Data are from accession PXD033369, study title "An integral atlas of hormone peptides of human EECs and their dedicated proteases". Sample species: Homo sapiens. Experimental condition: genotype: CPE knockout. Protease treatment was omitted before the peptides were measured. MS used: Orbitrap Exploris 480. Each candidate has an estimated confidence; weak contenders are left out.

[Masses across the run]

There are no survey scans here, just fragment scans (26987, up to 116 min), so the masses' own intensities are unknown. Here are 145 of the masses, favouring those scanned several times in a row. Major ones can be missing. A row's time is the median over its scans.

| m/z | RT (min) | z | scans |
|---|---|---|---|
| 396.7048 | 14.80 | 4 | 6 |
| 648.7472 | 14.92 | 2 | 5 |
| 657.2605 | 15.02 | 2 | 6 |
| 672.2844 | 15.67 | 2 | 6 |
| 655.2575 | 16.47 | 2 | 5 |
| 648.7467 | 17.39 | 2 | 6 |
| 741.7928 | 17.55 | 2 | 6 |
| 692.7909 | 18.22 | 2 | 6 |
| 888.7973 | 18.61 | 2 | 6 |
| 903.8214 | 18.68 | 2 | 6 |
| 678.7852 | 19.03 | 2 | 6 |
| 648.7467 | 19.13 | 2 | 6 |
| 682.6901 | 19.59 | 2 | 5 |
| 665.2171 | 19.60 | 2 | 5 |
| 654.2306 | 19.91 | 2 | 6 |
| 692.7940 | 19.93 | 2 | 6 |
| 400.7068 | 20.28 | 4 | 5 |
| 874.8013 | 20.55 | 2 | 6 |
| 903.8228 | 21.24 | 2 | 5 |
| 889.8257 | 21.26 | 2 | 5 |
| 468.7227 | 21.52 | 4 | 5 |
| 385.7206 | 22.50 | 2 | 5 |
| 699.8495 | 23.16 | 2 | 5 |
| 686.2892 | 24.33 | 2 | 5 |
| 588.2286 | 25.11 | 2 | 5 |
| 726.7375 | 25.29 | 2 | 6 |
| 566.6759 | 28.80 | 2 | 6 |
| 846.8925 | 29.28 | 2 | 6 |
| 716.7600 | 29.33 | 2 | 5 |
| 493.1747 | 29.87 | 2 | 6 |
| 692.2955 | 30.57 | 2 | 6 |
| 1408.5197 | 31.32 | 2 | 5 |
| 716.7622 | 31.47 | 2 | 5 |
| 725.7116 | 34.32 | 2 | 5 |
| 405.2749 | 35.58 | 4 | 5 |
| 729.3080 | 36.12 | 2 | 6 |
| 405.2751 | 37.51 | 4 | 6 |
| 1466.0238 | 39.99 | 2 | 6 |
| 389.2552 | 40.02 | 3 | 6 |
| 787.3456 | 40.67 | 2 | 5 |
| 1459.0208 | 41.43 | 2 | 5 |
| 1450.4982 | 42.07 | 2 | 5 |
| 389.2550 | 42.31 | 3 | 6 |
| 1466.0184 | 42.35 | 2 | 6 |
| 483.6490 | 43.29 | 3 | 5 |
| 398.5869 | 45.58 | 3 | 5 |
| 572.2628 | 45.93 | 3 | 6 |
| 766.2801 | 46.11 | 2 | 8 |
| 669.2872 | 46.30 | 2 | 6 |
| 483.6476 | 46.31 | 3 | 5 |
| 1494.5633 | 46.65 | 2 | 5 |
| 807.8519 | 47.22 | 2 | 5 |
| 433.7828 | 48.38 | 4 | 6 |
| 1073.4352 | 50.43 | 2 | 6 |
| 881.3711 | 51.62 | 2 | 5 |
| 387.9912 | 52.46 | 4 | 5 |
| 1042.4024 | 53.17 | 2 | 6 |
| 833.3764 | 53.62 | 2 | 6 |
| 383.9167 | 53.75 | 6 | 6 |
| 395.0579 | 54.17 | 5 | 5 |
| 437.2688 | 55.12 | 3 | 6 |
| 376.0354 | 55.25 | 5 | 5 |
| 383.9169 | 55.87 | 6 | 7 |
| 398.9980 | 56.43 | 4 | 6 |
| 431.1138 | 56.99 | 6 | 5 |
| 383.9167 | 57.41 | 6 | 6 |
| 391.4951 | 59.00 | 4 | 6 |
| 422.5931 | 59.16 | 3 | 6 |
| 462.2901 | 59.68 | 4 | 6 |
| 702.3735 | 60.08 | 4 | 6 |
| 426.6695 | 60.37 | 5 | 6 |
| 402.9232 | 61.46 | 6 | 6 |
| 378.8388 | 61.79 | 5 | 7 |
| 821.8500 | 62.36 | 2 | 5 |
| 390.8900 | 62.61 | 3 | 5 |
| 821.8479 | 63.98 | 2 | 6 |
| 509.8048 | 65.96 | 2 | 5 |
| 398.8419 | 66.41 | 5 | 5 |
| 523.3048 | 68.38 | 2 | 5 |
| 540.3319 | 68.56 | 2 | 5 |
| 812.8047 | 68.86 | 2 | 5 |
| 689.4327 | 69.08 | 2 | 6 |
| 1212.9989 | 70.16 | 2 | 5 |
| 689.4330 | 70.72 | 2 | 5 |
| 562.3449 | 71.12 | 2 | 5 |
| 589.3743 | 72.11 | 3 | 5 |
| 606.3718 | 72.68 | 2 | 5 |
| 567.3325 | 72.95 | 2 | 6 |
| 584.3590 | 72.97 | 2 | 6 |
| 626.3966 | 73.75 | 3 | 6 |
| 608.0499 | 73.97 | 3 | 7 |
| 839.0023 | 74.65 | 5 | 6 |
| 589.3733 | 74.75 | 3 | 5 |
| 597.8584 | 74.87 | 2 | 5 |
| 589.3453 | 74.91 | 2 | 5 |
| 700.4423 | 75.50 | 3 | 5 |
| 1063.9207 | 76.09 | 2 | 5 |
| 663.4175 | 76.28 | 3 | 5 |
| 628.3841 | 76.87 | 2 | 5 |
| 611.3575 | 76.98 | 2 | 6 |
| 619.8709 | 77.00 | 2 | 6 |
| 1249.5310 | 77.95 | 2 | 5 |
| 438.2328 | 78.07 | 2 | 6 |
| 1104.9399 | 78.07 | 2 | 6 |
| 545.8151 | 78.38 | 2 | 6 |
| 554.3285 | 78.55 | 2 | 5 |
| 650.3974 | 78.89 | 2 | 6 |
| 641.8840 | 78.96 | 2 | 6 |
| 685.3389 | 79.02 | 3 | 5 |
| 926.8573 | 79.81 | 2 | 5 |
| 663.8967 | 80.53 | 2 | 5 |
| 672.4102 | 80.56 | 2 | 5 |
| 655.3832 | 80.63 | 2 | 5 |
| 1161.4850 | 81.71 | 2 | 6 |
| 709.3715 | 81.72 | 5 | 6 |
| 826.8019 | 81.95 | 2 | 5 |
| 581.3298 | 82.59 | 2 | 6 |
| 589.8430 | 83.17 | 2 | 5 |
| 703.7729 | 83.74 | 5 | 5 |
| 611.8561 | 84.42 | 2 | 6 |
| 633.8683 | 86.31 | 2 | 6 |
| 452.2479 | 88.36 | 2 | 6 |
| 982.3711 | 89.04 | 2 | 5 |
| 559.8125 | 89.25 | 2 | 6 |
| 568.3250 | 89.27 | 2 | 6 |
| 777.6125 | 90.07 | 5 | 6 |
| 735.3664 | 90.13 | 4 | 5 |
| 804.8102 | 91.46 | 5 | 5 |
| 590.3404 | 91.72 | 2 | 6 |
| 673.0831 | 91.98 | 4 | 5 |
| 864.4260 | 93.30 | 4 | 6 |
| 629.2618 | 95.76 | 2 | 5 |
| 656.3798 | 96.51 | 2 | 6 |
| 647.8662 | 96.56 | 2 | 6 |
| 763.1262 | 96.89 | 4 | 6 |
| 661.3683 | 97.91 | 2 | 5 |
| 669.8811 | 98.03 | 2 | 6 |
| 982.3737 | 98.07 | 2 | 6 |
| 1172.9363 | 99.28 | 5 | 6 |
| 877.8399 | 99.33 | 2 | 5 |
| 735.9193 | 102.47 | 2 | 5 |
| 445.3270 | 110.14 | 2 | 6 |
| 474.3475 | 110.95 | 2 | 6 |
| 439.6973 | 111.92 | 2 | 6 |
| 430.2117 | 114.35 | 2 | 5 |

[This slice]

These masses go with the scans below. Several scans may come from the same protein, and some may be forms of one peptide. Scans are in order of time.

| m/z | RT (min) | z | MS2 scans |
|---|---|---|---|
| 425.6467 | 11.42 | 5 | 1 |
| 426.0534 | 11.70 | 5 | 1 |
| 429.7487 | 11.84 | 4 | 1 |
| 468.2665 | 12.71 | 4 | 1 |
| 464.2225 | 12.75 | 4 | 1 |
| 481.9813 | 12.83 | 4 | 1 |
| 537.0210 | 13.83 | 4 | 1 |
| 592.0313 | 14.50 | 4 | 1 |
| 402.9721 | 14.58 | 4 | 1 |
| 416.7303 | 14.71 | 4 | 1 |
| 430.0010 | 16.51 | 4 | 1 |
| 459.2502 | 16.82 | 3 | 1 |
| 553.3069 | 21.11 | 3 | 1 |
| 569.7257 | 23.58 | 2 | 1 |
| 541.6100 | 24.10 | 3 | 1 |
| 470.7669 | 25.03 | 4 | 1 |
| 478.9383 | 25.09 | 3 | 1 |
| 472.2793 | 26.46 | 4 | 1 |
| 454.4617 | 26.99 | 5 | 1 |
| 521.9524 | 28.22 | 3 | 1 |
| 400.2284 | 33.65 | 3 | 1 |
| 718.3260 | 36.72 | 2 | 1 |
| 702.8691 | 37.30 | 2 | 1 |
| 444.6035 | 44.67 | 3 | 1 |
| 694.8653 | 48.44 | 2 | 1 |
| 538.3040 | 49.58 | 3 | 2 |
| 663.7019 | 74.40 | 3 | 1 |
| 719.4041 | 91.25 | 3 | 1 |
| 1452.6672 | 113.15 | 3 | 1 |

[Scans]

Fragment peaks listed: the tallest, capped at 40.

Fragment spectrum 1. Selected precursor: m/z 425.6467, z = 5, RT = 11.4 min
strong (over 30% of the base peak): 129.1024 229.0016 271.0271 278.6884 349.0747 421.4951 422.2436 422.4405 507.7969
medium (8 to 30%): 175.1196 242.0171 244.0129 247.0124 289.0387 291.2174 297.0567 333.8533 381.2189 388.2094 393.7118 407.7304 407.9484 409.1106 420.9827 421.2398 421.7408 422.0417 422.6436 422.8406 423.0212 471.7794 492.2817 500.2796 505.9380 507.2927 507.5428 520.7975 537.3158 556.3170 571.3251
Hits:
1) PKRKVSSAEGAAKEEPKRR (prob. 90%)
Source protein: Non-histone chromosomal protein HMG-14 (HMGN1, P05114)
Interpreted peaks:
278.6884  y4(2+)
422.2436  p-NH3(5+)
422.4405  p-NH3(5+) isotope
507.2927  y8(2+)
571.3251  y10(2+)
422.8406  p-NH3(5+) 3rd isotope
422.0417  p-H2O(5+)
422.6436  p-NH3(5+) 2nd isotope
556.3170  b11(2+)
520.7975  b10(2+)
407.7304  y6(2+)
492.2817  b9(2+)
381.2189  y10(3+)
471.7794  y7(2+)
175.1196  y1
505.9380  y14(3+)

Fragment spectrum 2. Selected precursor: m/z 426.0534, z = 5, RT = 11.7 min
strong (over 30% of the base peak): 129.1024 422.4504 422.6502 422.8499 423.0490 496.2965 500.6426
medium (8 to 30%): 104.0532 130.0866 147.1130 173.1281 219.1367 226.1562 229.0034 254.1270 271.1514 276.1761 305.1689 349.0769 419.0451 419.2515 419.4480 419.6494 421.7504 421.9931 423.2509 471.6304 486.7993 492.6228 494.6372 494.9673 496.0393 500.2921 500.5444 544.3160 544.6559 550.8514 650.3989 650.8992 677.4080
Hits:
1) NRPKMSLAQKKDRVAQKK (prob. 90%)
Source protein: Large ribosomal subunit protein uL18 (RPL5, P46777)
Interpreted peaks:
422.8499  p-NH3(5+) isotope
422.6502  p-NH3(5+)
423.0490  p-NH3(5+) 2nd isotope
422.4504  p-H2O(5+)
129.1024  y1-H2O
500.6426  y13(3+)
496.2965  b4
104.0532  imm M
423.2509  p-NH3(5+) 3rd isotope
305.1689  b5-H2O(2+)
486.7993  y8(2+)
147.1130  y1
650.8992  y11(2+) isotope
271.1514  b2
544.3160  y14(3+)
130.0866  y1-NH3
226.1562  int(PK)
254.1270  b2-NH3
650.3989  y11(2+)
550.8514  y9(2+)
471.6304  y12(3+)

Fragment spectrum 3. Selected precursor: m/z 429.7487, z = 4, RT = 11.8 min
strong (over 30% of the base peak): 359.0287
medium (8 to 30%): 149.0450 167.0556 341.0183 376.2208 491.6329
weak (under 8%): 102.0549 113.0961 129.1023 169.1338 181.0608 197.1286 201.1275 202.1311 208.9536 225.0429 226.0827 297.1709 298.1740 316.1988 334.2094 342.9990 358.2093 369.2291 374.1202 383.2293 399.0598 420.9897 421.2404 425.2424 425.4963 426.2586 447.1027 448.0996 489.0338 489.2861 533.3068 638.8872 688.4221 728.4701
Hits:
1) ENPVYEKKPKKEVK (prob. 90%)
Source protein: Large ribosomal subunit protein uL18 (RPL5, P46777)
Interpreted peaks:
491.6329  y12(3+)
129.1023  y1-H2O
638.8872  y10(2+)
226.0827  b2-H2O
426.2586  y10(3+)
688.4221  y11(2+)
425.4963  p-NH3(4+)
425.2424  p-H2O(4+)
102.0549  a1
728.4701  y6

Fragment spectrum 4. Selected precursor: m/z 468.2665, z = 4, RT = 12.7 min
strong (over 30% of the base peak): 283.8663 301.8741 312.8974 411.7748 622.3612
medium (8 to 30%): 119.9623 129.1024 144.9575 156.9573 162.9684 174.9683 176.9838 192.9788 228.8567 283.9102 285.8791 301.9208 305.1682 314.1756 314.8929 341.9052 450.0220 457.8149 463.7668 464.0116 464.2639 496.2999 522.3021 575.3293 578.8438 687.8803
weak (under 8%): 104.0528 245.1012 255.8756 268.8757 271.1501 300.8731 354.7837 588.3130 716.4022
Compared with scan 2, this peptide measures about 256.19 Da lighter. The peaks in common include that scan's b2 and b4. Shifted by that mass, divided by the ion's charge: that scan's y11(2+) to 522.3021 (y9(2+) here).
Hits:
1) NRPKMSLAQKKDRVAQ (prob. 99%)
Source protein: Large ribosomal subunit protein uL18 (RPL5, P46777)
Interpreted peaks:
622.3612  y11(2+)
464.0116  p-NH3(4+)
464.2639  p-NH3(4+) isotope
463.7668  p-H2O(4+)
496.2999  b4
522.3021  y9(2+)
575.3293  b15(3+)
578.8438  y10(2+)
305.1682  b5-H2O(2+)
687.8803  y12(2+)
314.1756  b5(2+)
588.3130  y5
104.0528  imm M
716.4022  y6
271.1501  b2

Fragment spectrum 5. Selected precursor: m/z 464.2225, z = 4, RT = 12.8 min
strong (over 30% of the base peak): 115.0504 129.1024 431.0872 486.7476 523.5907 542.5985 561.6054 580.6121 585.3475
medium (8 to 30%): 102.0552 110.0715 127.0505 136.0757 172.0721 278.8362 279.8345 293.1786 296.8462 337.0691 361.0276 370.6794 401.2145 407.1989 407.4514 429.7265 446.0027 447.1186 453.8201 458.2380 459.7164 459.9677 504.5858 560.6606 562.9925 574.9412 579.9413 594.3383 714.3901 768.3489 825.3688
Hits:
1) GGGGGGGRYYGGGSEGGRAPK (prob. 99%)
Source protein: Heterogeneous nuclear ribonucleoprotein L (HNRNPL, P14866)
Interpreted peaks:
542.5985  y17(3+)
115.0504  b2
561.6054  y18(3+)
580.6121  y19(3+)
523.5907  y16(3+)
585.3475  y6
129.1024  y1-H2O
486.7476  y11(2+)
459.9677  p-NH3(4+)
459.7164  p-H2O(4+)
172.0721  b3
136.0757  imm Y
102.0552  imm E
458.2380  y10(2+)
401.2145  y8(2+)
714.3901  y7
504.5858  y15(3+)
429.7265  y9(2+)
293.1786  y6(2+)

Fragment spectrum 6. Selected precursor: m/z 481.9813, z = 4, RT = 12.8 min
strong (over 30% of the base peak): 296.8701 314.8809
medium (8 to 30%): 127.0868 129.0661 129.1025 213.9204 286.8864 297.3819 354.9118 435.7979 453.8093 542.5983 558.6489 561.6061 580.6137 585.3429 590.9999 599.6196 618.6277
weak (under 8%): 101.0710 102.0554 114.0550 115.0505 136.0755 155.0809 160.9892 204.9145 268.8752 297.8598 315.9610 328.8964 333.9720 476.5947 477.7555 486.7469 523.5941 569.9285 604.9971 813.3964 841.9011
Relative to scan 5, this peptide measures about 71.04 Da heavier. Recurring here: scan 5's y6, y11(2+), y16(3+), y17(3+), y18(3+) and y19(3+).
Hits:
1) AGGGGGGGRYYGGGSEGGRAPK (prob. 90%)
Source protein: Heterogeneous nuclear ribonucleoprotein L (HNRNPL, P14866)
Interpreted peaks:
618.6277  y21(3+)
599.6196  y20(3+)
129.1025  y1-H2O
580.6137  y19(3+)
129.0661  b2
561.6061  y18(3+)
542.5983  y17(3+)
585.3429  y6
101.0710  a2
136.0755  imm Y
841.9011  y18(2+)
523.5941  y16(3+)
813.3964  y17(2+)
486.7469  y11(2+)
102.0554  imm E

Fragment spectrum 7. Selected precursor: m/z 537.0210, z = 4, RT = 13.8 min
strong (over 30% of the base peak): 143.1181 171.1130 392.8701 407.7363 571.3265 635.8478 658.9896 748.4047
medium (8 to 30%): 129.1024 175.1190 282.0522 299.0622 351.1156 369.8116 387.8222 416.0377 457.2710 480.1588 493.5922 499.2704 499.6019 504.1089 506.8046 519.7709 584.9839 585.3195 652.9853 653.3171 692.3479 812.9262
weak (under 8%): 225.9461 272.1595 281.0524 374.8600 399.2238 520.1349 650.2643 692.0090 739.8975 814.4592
Hits:
1) KEEMNENEEVINILLAQE (prob. 35%)
Source protein: RalA-binding protein 1 (RALBP1, Q15311), if the peptide is right
Interpreted peaks: -

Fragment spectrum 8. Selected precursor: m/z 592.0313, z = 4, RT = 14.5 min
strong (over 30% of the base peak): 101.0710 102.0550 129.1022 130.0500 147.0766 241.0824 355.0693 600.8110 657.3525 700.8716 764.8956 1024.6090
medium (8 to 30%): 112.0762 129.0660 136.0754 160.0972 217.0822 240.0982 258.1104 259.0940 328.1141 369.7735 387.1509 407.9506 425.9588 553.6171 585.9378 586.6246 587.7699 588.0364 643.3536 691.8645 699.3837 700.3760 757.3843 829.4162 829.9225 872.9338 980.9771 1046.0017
Hits:
1) KKLEKEEEEGISQESSEEEQ (prob. 90%)
Source protein: High mobility group protein HMG-I/HMG-Y (HMGA1, P17096)
Interpreted peaks:
147.0766  y1
102.0550  imm E
657.3525  b11(2+)
130.0500  y1-NH3
700.8716  b12(2+)
129.1022  b2(2+)
101.0710  imm Q
600.8110  b10(2+)
764.8956  b13(2+)
829.9225  b14(2+) isotope
258.1104  y2-H2O
259.0940  y2-NH3
691.8645  b12-H2O(2+)
829.4162  b14(2+)
872.9338  b15(2+)
129.0660  y1-H2O
217.0822  int(ES)
387.1509  y3-H2O
587.7699  p-NH3(4+)
980.9771  b17(2+)

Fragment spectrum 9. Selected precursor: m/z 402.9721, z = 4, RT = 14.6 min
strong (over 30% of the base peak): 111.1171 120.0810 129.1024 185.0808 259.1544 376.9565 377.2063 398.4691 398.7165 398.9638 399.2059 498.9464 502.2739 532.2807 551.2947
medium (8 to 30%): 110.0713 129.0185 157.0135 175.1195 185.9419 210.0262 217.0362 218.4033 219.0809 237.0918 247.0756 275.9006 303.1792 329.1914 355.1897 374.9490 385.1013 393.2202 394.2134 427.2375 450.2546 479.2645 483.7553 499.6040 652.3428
Hits:
1) NFRKPGEKTFTQR (prob. 99%)
Source protein: Non-POU domain-containing octamer-binding protein (NONO, Q15233)
Interpreted peaks:
398.7165  p-NH3(4+)
532.2807  y9(2+)
498.9464  y12(3+)
120.0810  imm F
398.9638  p-NH3(4+) isotope
398.4691  p-H2O(4+)
551.2947  y4
355.1897  y9(3+)
303.1792  y2
652.3428  y5
479.2645  b8(2+)
483.7553  y8(2+)
175.1195  y1

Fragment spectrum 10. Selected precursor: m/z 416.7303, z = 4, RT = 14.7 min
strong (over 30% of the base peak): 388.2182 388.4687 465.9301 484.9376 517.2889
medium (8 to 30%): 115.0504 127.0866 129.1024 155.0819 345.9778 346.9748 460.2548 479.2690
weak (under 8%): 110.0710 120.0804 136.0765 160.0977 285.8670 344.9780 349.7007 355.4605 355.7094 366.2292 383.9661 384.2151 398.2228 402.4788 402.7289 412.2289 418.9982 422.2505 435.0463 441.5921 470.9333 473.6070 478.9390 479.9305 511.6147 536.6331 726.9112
Hits:
1) GGPGPGAGRPERRRLM (prob. 90%)
Source protein: Extracellular tyrosine-protein kinase PKDCC (PKDCC, Q504Y2)
Interpreted peaks:
388.2182  y14(4+)
388.4687  y14(4+) isotope
484.9376  y13(3+)
517.2889  y14(3+)
465.9301  y12(3+)
115.0504  b2
366.2292  y5(2+)
412.2289  p-H2O(4+)

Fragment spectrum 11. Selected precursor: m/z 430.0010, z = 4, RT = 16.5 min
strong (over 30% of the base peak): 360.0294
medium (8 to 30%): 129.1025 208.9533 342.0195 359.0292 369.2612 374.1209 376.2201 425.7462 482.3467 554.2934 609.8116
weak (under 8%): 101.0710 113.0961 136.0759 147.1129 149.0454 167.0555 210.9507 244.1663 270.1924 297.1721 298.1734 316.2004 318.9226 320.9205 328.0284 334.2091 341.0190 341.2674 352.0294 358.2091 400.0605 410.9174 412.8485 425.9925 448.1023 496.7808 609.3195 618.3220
Hits:
1) RLVIQDKNKYNTPK (prob. 99%)
Source protein: Large ribosomal subunit protein uL18 (RPL5, P46777)
Interpreted peaks:
369.2612  b3
129.1025  y1-H2O
609.8116  y10-NH3(2+)
482.3467  b4
554.2934  y9(2+)
425.7462  p-NH3(4+)
270.1924  b2
244.1663  y2
136.0759  imm Y
101.0710  imm Q
618.3220  y10(2+)
609.3195  y10-H2O(2+)
341.2674  a3
496.7808  y8(2+)
147.1129  y1

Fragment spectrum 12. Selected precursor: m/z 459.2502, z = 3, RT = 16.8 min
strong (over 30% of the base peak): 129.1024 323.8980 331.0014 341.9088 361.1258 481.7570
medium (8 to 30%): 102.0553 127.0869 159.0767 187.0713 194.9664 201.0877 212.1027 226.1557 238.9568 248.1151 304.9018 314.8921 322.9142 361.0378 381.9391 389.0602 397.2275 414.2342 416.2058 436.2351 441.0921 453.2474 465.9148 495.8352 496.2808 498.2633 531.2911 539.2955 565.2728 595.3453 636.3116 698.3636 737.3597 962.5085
Hits:
1) ADKVPKTAENFR (prob. 99%)
Source protein: Peptidyl-prolyl cis-trans isomerase A (PPIA, P62937)
Interpreted peaks:
481.7570  y8(2+)
737.3597  y6
636.3116  y5
102.0553  imm E
595.3453  y10(2+)
531.2911  y9(2+)
159.0767  a2
565.2728  y4
453.2474  p-H2O(3+)
414.2342  b4
436.2351  y3
397.2275  b8-H2O(2+)
962.5085  y8
187.0713  b2

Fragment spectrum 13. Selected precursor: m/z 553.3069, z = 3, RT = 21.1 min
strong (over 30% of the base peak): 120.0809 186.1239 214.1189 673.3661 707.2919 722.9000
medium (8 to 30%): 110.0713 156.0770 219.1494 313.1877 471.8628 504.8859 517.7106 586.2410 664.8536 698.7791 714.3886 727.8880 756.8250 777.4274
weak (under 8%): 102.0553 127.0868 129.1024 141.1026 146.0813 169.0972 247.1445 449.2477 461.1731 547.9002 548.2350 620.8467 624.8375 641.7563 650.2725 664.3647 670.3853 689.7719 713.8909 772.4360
Hits:
1) NVVPTFGKKKGPNANS (prob. 90%)
Source protein: Ubiquitin-like FUBI-ribosomal protein eS30 fusion protein (FAU, P62861)
Interpreted peaks:
722.9000  y14(2+)
673.3661  y13(2+)
186.1239  a2
214.1189  b2
120.0809  imm F
664.8536  y13-NH3(2+)
714.3886  y14-NH3(2+)
313.1877  b3
664.3647  y13-H2O(2+)
713.8909  y14-H2O(2+)
449.2477  y13(3+)
624.8375  y12(2+)
772.4360  y15(2+)

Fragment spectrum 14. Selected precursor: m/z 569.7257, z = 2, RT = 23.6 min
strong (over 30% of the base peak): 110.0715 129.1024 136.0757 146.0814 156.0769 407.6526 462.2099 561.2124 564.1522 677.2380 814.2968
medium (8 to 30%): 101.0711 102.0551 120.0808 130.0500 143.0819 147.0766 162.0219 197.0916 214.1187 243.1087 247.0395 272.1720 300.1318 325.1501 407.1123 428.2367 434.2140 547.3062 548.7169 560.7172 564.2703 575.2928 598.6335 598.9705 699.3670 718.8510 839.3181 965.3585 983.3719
Hits: unidentified

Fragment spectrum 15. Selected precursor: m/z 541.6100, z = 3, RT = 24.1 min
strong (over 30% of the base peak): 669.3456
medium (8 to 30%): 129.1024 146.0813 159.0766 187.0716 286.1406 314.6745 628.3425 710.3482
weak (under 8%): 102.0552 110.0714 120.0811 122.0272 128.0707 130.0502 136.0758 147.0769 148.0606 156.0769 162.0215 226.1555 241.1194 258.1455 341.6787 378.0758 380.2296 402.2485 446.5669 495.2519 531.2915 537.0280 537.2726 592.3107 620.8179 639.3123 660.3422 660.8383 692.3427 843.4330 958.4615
Hits:
1) DAVPGPKDGSAPEVRGA (prob. 99%)
Source protein: Neurosecretory protein VGF (VGF, O15240)
Interpreted peaks:
669.3456  y14(2+)
187.0716  b2
314.6745  y6(2+)
628.3425  y6
286.1406  b3
159.0766  a2
592.3107  y12(2+)
843.4330  y9
620.8179  y13(2+)
102.0552  imm E
446.5669  y14(3+)
958.4615  y10
402.2485  y4
531.2915  y5
226.1555  int(PK)
660.8383  y14-H2O(2+) isotope
537.2726  b6
147.0769  y2
258.1455  a3
341.6787  y7-NH3(2+)
660.3422  y14-H2O(2+)
380.2296  int(PGPK)

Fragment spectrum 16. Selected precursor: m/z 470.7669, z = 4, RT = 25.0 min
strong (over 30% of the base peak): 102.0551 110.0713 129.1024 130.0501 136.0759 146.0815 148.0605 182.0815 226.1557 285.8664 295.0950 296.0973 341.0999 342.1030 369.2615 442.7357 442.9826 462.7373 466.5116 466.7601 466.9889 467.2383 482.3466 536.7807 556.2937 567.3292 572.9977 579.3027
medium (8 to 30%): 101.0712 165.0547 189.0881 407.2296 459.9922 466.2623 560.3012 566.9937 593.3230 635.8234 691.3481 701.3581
Compared with scan 11, this peptide measures about 163.06 Da heavier. The peaks in common include that scan's b3 and b4. Moved by the same mass, divided by the ion's charge: scan 11's y2 to 407.2296 (y3 here), y9(2+) to 635.8234 (y10(2+) here).
Hits:
1) RLVIQDKNKYNTPKY (prob. 90%)
Source protein: Large ribosomal subunit protein uL18 (RPL5, P46777)
Interpreted peaks:
136.0759  imm Y
369.2615  b3
466.7601  p-NH3(4+) isotope
182.0815  y1
482.3466  b4
466.5116  p-NH3(4+)
567.3292  b14(3+) isotope
407.2296  y3
566.9937  b14(3+)
101.0712  imm Q
635.8234  y10(2+)
466.2623  p-H2O(4+)
691.3481  y11-NH3(2+)

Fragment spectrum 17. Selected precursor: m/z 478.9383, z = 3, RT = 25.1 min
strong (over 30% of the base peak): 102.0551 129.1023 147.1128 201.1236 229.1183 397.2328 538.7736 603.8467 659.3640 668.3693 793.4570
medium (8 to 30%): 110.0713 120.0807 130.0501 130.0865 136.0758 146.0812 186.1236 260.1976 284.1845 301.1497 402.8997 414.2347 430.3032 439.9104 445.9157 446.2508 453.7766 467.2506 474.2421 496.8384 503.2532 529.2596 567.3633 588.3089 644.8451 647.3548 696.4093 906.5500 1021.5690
Hits:
1) VEGKDLPEHAVLK (prob. 99%)
Source protein: Heterogeneous nuclear ribonucleoprotein U (HNRNPU, Q00839)
Interpreted peaks:
129.1023  y1-H2O
603.8467  y11(2+)
201.1236  a2
793.4570  y7
668.3693  y12(2+)
229.1183  b2
147.1128  y1
659.3640  y12-H2O(2+)
538.7736  b10(2+)
397.2328  y7(2+)
102.0551  imm E
110.0713  imm H
130.0865  y1-NH3
588.3089  b11(2+)
186.1236  int(GK)
1021.5690  y9
567.3633  y5
402.8997  y11(3+)
503.2532  b9(2+)
260.1976  y2
414.2347  b4
430.3032  y4
453.7766  y8(2+)
284.1845  y5(2+)
446.2508  y12(3+) isotope
696.4093  y6
529.2596  b5
445.9157  y12(3+)
301.1497  int(GKD)
647.3548  int(PEHAVL)
906.5500  y8
644.8451  b12(2+)

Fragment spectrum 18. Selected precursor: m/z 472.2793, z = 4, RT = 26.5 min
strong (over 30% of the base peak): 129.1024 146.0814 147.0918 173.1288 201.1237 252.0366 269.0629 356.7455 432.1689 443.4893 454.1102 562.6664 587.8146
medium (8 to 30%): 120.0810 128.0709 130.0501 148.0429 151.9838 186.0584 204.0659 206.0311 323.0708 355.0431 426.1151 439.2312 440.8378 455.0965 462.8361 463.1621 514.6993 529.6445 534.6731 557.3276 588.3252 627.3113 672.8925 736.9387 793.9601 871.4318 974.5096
Hits:
1) TVVNKDVFRDPALKRK (prob. 90%)
Source protein: Large ribosomal subunit protein eL27 (RPL27, P61353)
Interpreted peaks:
173.1288  a2
562.6664  y14(3+)
356.7455  y6(2+)
587.8146  b10(2+)
129.1024  y1-H2O
201.1237  b2
672.8925  y11(2+)
529.6445  y13(3+)
736.9387  y12(2+)
120.0810  imm F
793.9601  y13(2+)
557.3276  y9-NH3(2+)

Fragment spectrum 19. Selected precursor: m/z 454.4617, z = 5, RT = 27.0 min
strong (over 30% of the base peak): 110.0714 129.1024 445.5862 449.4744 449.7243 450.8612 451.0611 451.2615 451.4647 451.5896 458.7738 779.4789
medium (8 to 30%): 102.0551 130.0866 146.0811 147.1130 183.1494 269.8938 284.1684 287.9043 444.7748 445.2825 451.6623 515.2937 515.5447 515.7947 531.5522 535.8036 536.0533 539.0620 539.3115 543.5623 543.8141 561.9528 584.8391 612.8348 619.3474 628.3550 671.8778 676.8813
Hits:
1) PLARDLLHPSLEEEKKKHK (prob. 90%)
Source protein: Ribosomal protein eS27-like (RPS27L, Q71UM5)
Interpreted peaks:
451.0611  p-NH3(5+)
110.0714  imm H
450.8612  p-H2O(5+)
451.2615  p-NH3(5+) isotope
451.5896  y11(3+)
779.4789  b7
129.1024  y1-H2O
451.4647  p-NH3(5+) 2nd isotope
458.7738  b8(2+)
102.0551  imm E
628.3550  y10(2+)
676.8813  y11(2+)
147.1130  y1
619.3474  y10-H2O(2+)
584.8391  y9(2+)
671.8778  b12(2+)
451.6623  p-NH3(5+) 3rd isotope
130.0866  y1-NH3
183.1494  a2

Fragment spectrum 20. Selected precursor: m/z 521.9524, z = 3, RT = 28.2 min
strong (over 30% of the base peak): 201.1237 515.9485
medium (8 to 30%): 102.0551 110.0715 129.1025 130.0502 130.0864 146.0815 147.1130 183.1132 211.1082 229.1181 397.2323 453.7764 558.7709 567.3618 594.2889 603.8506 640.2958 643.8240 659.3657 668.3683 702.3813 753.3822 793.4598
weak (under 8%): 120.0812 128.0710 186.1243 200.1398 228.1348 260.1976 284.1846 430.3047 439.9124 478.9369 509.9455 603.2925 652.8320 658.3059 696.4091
Against scan 17, the neutral mass is about 129.04 Da heavier. Shared peaks include scan 17's y5, y5(2+), y6, y7, y7(2+), y8(2+), y11(2+) and y12(2+). Moved by the same mass, divided by the ion's charge: that scan's b5 to 658.3059 (b6 here), b10(2+) to 603.2925 (b11(2+) here), b11(2+) to 652.8320 (b12(2+) here).
Hits:
1) EVEGKDLPEHAVLK (prob. 99%)
Source protein: Heterogeneous nuclear ribonucleoprotein U (HNRNPU, Q00839)
Interpreted peaks:
515.9485  p-H2O(3+)
201.1237  a2
129.1025  y1-H2O
668.3683  y12(2+)
793.4598  y7
397.2323  y7(2+)
147.1130  y1
659.3657  y12-H2O(2+)
102.0551  a1
603.8506  y11(2+)
640.2958  b6-H2O
594.2889  b11-H2O(2+)
130.0864  y1-NH3
453.7764  y8(2+)
110.0715  imm H
753.3822  b7-H2O
229.1181  b2
643.8240  b12-H2O(2+)
567.3618  y5
558.7709  b10-H2O(2+)
211.1082  b2-H2O
430.3047  y4
284.1846  y5(2+)
260.1976  y2
696.4091  y6
478.9369  y13(3+)
603.2925  b11(2+)
658.3059  b6
652.8320  b12(2+)
186.1243  int(GK)

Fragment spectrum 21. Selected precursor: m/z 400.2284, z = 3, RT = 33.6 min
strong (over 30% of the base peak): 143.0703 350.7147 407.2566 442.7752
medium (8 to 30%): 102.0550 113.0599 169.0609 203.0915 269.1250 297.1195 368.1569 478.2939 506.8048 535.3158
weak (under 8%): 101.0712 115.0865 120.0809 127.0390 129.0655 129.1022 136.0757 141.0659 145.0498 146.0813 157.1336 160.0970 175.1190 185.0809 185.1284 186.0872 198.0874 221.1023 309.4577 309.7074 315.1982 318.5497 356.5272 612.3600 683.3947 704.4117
Hits:
1) EGGAALANALRR (prob. 99%)
Source protein: Receptor-type tyrosine-protein phosphatase N2 (PTPRN2, Q92932)
Interpreted peaks:
442.7752  y8(2+)
407.2566  y7(2+)
350.7147  y6(2+)
297.1195  b4-H2O
506.8048  y10(2+)
535.3158  y11(2+)
478.2939  y9(2+)
169.0609  b2-H2O
368.1569  b5-H2O
102.0550  a1
175.1190  y1
157.1336  int(AL-CO)
683.3947  y6-NH3
101.0712  int(GA-CO)
315.1982  y5(2+)
129.0655  int(GA)
185.1284  int(AL)
612.3600  y5-NH3
186.0872  int(AN)

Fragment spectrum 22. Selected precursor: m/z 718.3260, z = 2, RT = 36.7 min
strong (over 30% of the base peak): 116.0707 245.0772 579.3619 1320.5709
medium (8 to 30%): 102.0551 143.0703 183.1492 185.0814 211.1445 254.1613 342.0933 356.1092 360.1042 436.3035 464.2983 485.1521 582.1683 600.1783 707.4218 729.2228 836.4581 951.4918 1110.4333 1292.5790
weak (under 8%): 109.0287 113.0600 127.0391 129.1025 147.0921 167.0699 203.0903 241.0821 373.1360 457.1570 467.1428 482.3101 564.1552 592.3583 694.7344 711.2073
Hits: not identified

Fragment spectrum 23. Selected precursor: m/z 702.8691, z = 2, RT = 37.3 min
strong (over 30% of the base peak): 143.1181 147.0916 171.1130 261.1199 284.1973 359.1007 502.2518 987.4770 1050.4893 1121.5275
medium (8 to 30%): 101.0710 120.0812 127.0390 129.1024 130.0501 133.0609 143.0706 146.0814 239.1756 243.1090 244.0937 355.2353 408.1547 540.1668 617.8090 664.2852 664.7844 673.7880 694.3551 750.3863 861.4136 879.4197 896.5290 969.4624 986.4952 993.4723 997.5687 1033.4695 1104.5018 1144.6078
Hits:
1) GLLAGNEKLTM[Oxidation]QN (prob. 90%)
Source protein: Keratin, type I cytoskeletal 19 (KRT19, P08727) (or a close relative)
Interpreted peaks:
284.1973  b3
1050.4893  y9
1121.5275  y10
143.1181  a2
171.1130  b2
261.1199  y2
244.0937  y2-NH3
243.1090  y2-H2O
1104.5018  y10-NH3
1144.6078  b11
1033.4695  y9-NH3
997.5687  b10
750.3863  y6
993.4723  y8
355.2353  b4
133.0609  y1
408.1547  y3
617.8090  y11(2+)
879.4197  y7
861.4136  y7-H2O
101.0710  imm Q
896.5290  b9
986.4952  y9-CH4SO
694.3551  p-NH3(2+)

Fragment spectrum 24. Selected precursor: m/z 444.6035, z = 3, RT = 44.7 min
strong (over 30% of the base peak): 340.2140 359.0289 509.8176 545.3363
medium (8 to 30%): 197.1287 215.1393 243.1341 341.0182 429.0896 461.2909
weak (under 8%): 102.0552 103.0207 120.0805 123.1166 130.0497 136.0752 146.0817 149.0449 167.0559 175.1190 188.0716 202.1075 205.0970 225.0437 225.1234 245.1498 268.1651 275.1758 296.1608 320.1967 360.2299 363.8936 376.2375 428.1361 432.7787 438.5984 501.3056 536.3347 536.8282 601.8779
Hits:
1) ELAPGLHLRGIR (prob. 99%)
Source protein: Tubulointerstitial nephritis antigen-like (TINAGL1, Q9GZM7)
Interpreted peaks:
509.8176  y9(2+)
340.2140  y9(3+)
545.3363  y10(2+)
461.2909  y8(2+)
215.1393  a2
243.1341  b2
501.3056  y9-NH3(2+)
438.5984  p-H2O(3+)
363.8936  y10(3+)
225.1234  b2-H2O
376.2375  y6(2+)
536.8282  y10-NH3(2+)
601.8779  y11(2+)
432.7787  y7(2+)
175.1190  y1
102.0552  a1
268.1651  int(PGL)
296.1608  b3-H2O

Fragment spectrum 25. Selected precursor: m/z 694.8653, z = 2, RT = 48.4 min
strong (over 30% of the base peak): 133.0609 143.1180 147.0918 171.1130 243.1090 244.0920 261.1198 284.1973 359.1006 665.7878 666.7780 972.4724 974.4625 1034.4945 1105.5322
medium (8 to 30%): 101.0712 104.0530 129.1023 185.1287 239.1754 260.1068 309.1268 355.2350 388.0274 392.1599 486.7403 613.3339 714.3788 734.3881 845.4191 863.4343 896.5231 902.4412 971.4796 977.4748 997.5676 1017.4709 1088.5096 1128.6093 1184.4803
Compared with scan 23, the neutral mass is about 16.01 Da lighter. The peaks in common include that scan's b2, b3, b4, b9, b10, y1 and y2. Moved by the same mass: scan 23's b11 to 1128.6093, y6 to 734.3881, y8 to 977.4748, y9 to 1034.4945, y10 to 1105.5322.
Hits:
1) GLLAGNEKLTMQN (prob. 99%)
Source protein: Keratin, type I cytoskeletal 19 (KRT19, P08727) (or a close relative)
Interpreted peaks:
284.1973  b3
1034.4945  y9
1105.5322  y10
171.1130  b2
143.1180  a2
133.0609  y1
261.1198  y2
244.0920  y2-NH3
243.1090  y2-H2O
1128.6093  b11
997.5676  b10
101.0712  imm Q
104.0530  imm M
260.1068  int(MQ)
355.2350  b4
1088.5096  y10-NH3
1017.4709  y9-NH3
734.3881  y6
845.4191  y7-H2O
896.5231  b9
977.4748  y8
392.1599  y3
863.4343  y7
185.1287  int(LA)

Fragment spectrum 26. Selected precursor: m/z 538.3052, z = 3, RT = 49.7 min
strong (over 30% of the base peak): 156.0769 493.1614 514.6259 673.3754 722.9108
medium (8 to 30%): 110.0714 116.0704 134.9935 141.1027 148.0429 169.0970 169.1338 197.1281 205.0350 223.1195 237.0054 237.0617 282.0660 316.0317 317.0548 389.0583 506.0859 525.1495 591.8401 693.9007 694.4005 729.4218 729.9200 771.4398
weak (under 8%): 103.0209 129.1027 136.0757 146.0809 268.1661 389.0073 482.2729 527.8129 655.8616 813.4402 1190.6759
Hits:
1) APVYQKLLERMKH (prob. 99%)
Source protein: Transforming growth factor-beta-induced protein ig-h3 (TGFBI, Q15582)
Interpreted peaks:
514.6259  y12(3+)
156.0769  y1
673.3754  y10(2+)
722.9108  y11(2+)
729.9200  b12(2+) isotope
141.1027  a2
729.4218  b12(2+)
169.0970  b2
110.0714  imm H
771.4398  y12(2+)
591.8401  y9(2+)
136.0757  imm Y
527.8129  y8(2+)
482.2729  y11(3+)
268.1661  b3
813.4402  y6

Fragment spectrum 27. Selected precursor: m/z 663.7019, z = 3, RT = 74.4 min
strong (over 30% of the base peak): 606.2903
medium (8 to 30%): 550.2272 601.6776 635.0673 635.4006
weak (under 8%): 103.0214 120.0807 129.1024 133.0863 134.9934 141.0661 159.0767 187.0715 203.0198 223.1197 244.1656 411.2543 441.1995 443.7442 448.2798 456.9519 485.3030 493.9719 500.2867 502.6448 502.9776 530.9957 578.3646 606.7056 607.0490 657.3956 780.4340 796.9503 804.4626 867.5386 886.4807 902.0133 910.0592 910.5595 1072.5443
Hits:
1) GEPLGRVSFELFADKVPK (prob. 90%)
Source protein: Peptidyl-prolyl cis-trans isomerase A (PPIA, P62937)
Interpreted peaks:
601.6776  y16(3+)
902.0133  y16(2+)
159.0767  a2
244.1656  y2
187.0715  b2
120.0807  imm F
657.3956  y6
129.1024  y1-H2O
804.4626  y7
1072.5443  b10
796.9503  y14(2+)

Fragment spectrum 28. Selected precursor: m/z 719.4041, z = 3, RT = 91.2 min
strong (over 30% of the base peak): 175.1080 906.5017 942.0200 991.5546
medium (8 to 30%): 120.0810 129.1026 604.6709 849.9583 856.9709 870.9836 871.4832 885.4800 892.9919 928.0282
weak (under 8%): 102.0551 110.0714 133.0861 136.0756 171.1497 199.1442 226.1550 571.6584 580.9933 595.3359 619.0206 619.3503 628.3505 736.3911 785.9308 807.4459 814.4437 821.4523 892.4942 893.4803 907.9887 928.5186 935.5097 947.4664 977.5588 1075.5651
Hits:
1) [Gln->pyro-Glu]-QQATEHRLKPWLVGLAAVVG (prob. 90%)
Source protein: Small integral membrane protein 24 (SMIM24, O75264)
Interpreted peaks:
942.0200  b17(2+)
991.5546  b18(2+)
175.1080  y2
906.5017  b16(2+)
871.4832  b15(2+) isotope
870.9836  b15(2+)
785.9308  b13(2+)
814.4437  b14(2+)
102.0551  imm E
110.0714  imm H
199.1442  int(VV)
1075.5651  b9
226.1550  int(KP)
947.4664  b8
736.3911  b12(2+)
171.1497  int(VV-CO)

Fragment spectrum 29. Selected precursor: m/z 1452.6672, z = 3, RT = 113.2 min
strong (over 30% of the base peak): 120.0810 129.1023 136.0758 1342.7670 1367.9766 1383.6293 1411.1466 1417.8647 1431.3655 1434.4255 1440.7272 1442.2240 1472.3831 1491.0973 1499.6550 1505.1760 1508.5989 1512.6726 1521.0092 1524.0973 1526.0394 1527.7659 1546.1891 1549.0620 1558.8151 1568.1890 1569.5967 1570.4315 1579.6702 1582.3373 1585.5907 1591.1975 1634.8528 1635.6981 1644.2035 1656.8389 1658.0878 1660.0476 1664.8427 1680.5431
Hits: no peptide assigned

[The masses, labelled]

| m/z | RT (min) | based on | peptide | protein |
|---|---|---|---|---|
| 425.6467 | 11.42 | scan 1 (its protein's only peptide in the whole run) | PKRKVSSAEGAAKEEPKRR | HMGN1 (rests on one peptide) |
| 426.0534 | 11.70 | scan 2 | NRPKMSLAQKKDRVAQKK | RPL5 |
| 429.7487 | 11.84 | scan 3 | ENPVYEKKPKKEVK | RPL5 |
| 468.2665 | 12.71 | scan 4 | NRPKMSLAQKKDRVAQ | RPL5 |
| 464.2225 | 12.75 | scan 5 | GGGGGGGRYYGGGSEGGRAPK | HNRNPL |
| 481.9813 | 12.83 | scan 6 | AGGGGGGGRYYGGGSEGGRAPK | HNRNPL |
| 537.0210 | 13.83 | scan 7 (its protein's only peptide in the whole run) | KEEMNENEEVINILLAQE (only a guess) | RALBP1, if the peptide is right (rests on one peptide) |
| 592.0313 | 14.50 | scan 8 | KKLEKEEEEGISQESSEEEQ | HMGA1 |
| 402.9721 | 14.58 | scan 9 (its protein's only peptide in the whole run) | NFRKPGEKTFTQR | NONO (rests on one peptide) |
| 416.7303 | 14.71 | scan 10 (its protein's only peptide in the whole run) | GGPGPGAGRPERRRLM | PKDCC (rests on one peptide) |
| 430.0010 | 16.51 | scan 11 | RLVIQDKNKYNTPK | RPL5 |
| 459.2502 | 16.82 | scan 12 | ADKVPKTAENFR | PPIA |
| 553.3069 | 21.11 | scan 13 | NVVPTFGKKKGPNANS | FAU |
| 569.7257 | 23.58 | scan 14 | unknown | - |
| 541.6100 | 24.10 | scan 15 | DAVPGPKDGSAPEVRGA | VGF |
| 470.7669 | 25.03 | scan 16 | RLVIQDKNKYNTPKY | RPL5 |
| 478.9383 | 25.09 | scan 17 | VEGKDLPEHAVLK | HNRNPU |
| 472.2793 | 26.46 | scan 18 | TVVNKDVFRDPALKRK | RPL27 |
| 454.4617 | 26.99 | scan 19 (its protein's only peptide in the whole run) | PLARDLLHPSLEEEKKKHK | RPS27L (rests on one peptide) |
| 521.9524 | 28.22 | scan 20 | EVEGKDLPEHAVLK | HNRNPU |
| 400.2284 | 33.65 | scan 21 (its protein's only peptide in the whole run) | EGGAALANALRR | PTPRN2 (rests on one peptide) |
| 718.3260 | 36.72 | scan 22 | unknown | - |
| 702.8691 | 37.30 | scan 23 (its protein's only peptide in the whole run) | GLLAGNEKLTM[Oxidation]QN | KRT19 (or a close relative) (rests on one peptide) |
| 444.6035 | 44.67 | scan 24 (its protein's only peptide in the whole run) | ELAPGLHLRGIR | TINAGL1 (rests on one peptide) |
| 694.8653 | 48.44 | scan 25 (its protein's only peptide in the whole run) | GLLAGNEKLTMQN | KRT19 (or a close relative) (rests on one peptide) |
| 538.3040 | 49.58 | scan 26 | APVYQKLLERMKH | TGFBI |
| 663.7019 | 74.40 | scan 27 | GEPLGRVSFELFADKVPK | PPIA |
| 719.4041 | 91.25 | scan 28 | [Gln->pyro-Glu]-QQATEHRLKPWLVGLAAVVG | SMIM24 |
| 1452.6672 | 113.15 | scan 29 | unknown | - |

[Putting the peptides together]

- Scans 2, 3, 4, 11 and 16: 5 peptides of Large ribosomal subunit protein uL18 (RPL5, P46777). These scans cover residues 35-49, 249-262 and 267-284 of its 297 residues.
- Scans 5 and 6: 2 peptides of Heterogeneous nuclear ribonucleoprotein L (HNRNPL, P14866). These scans cover residues 38-59 of its 589 residues.
- Scans 12 and 27: 2 peptides of Peptidyl-prolyl cis-trans isomerase A (PPIA, P62937). These scans cover residues 14-37 of its 165 residues.
- Scans 17 and 20: 2 peptides of Heterogeneous nuclear ribonucleoprotein U (HNRNPU, Q00839). These scans cover residues 622-635 of its 825 residues.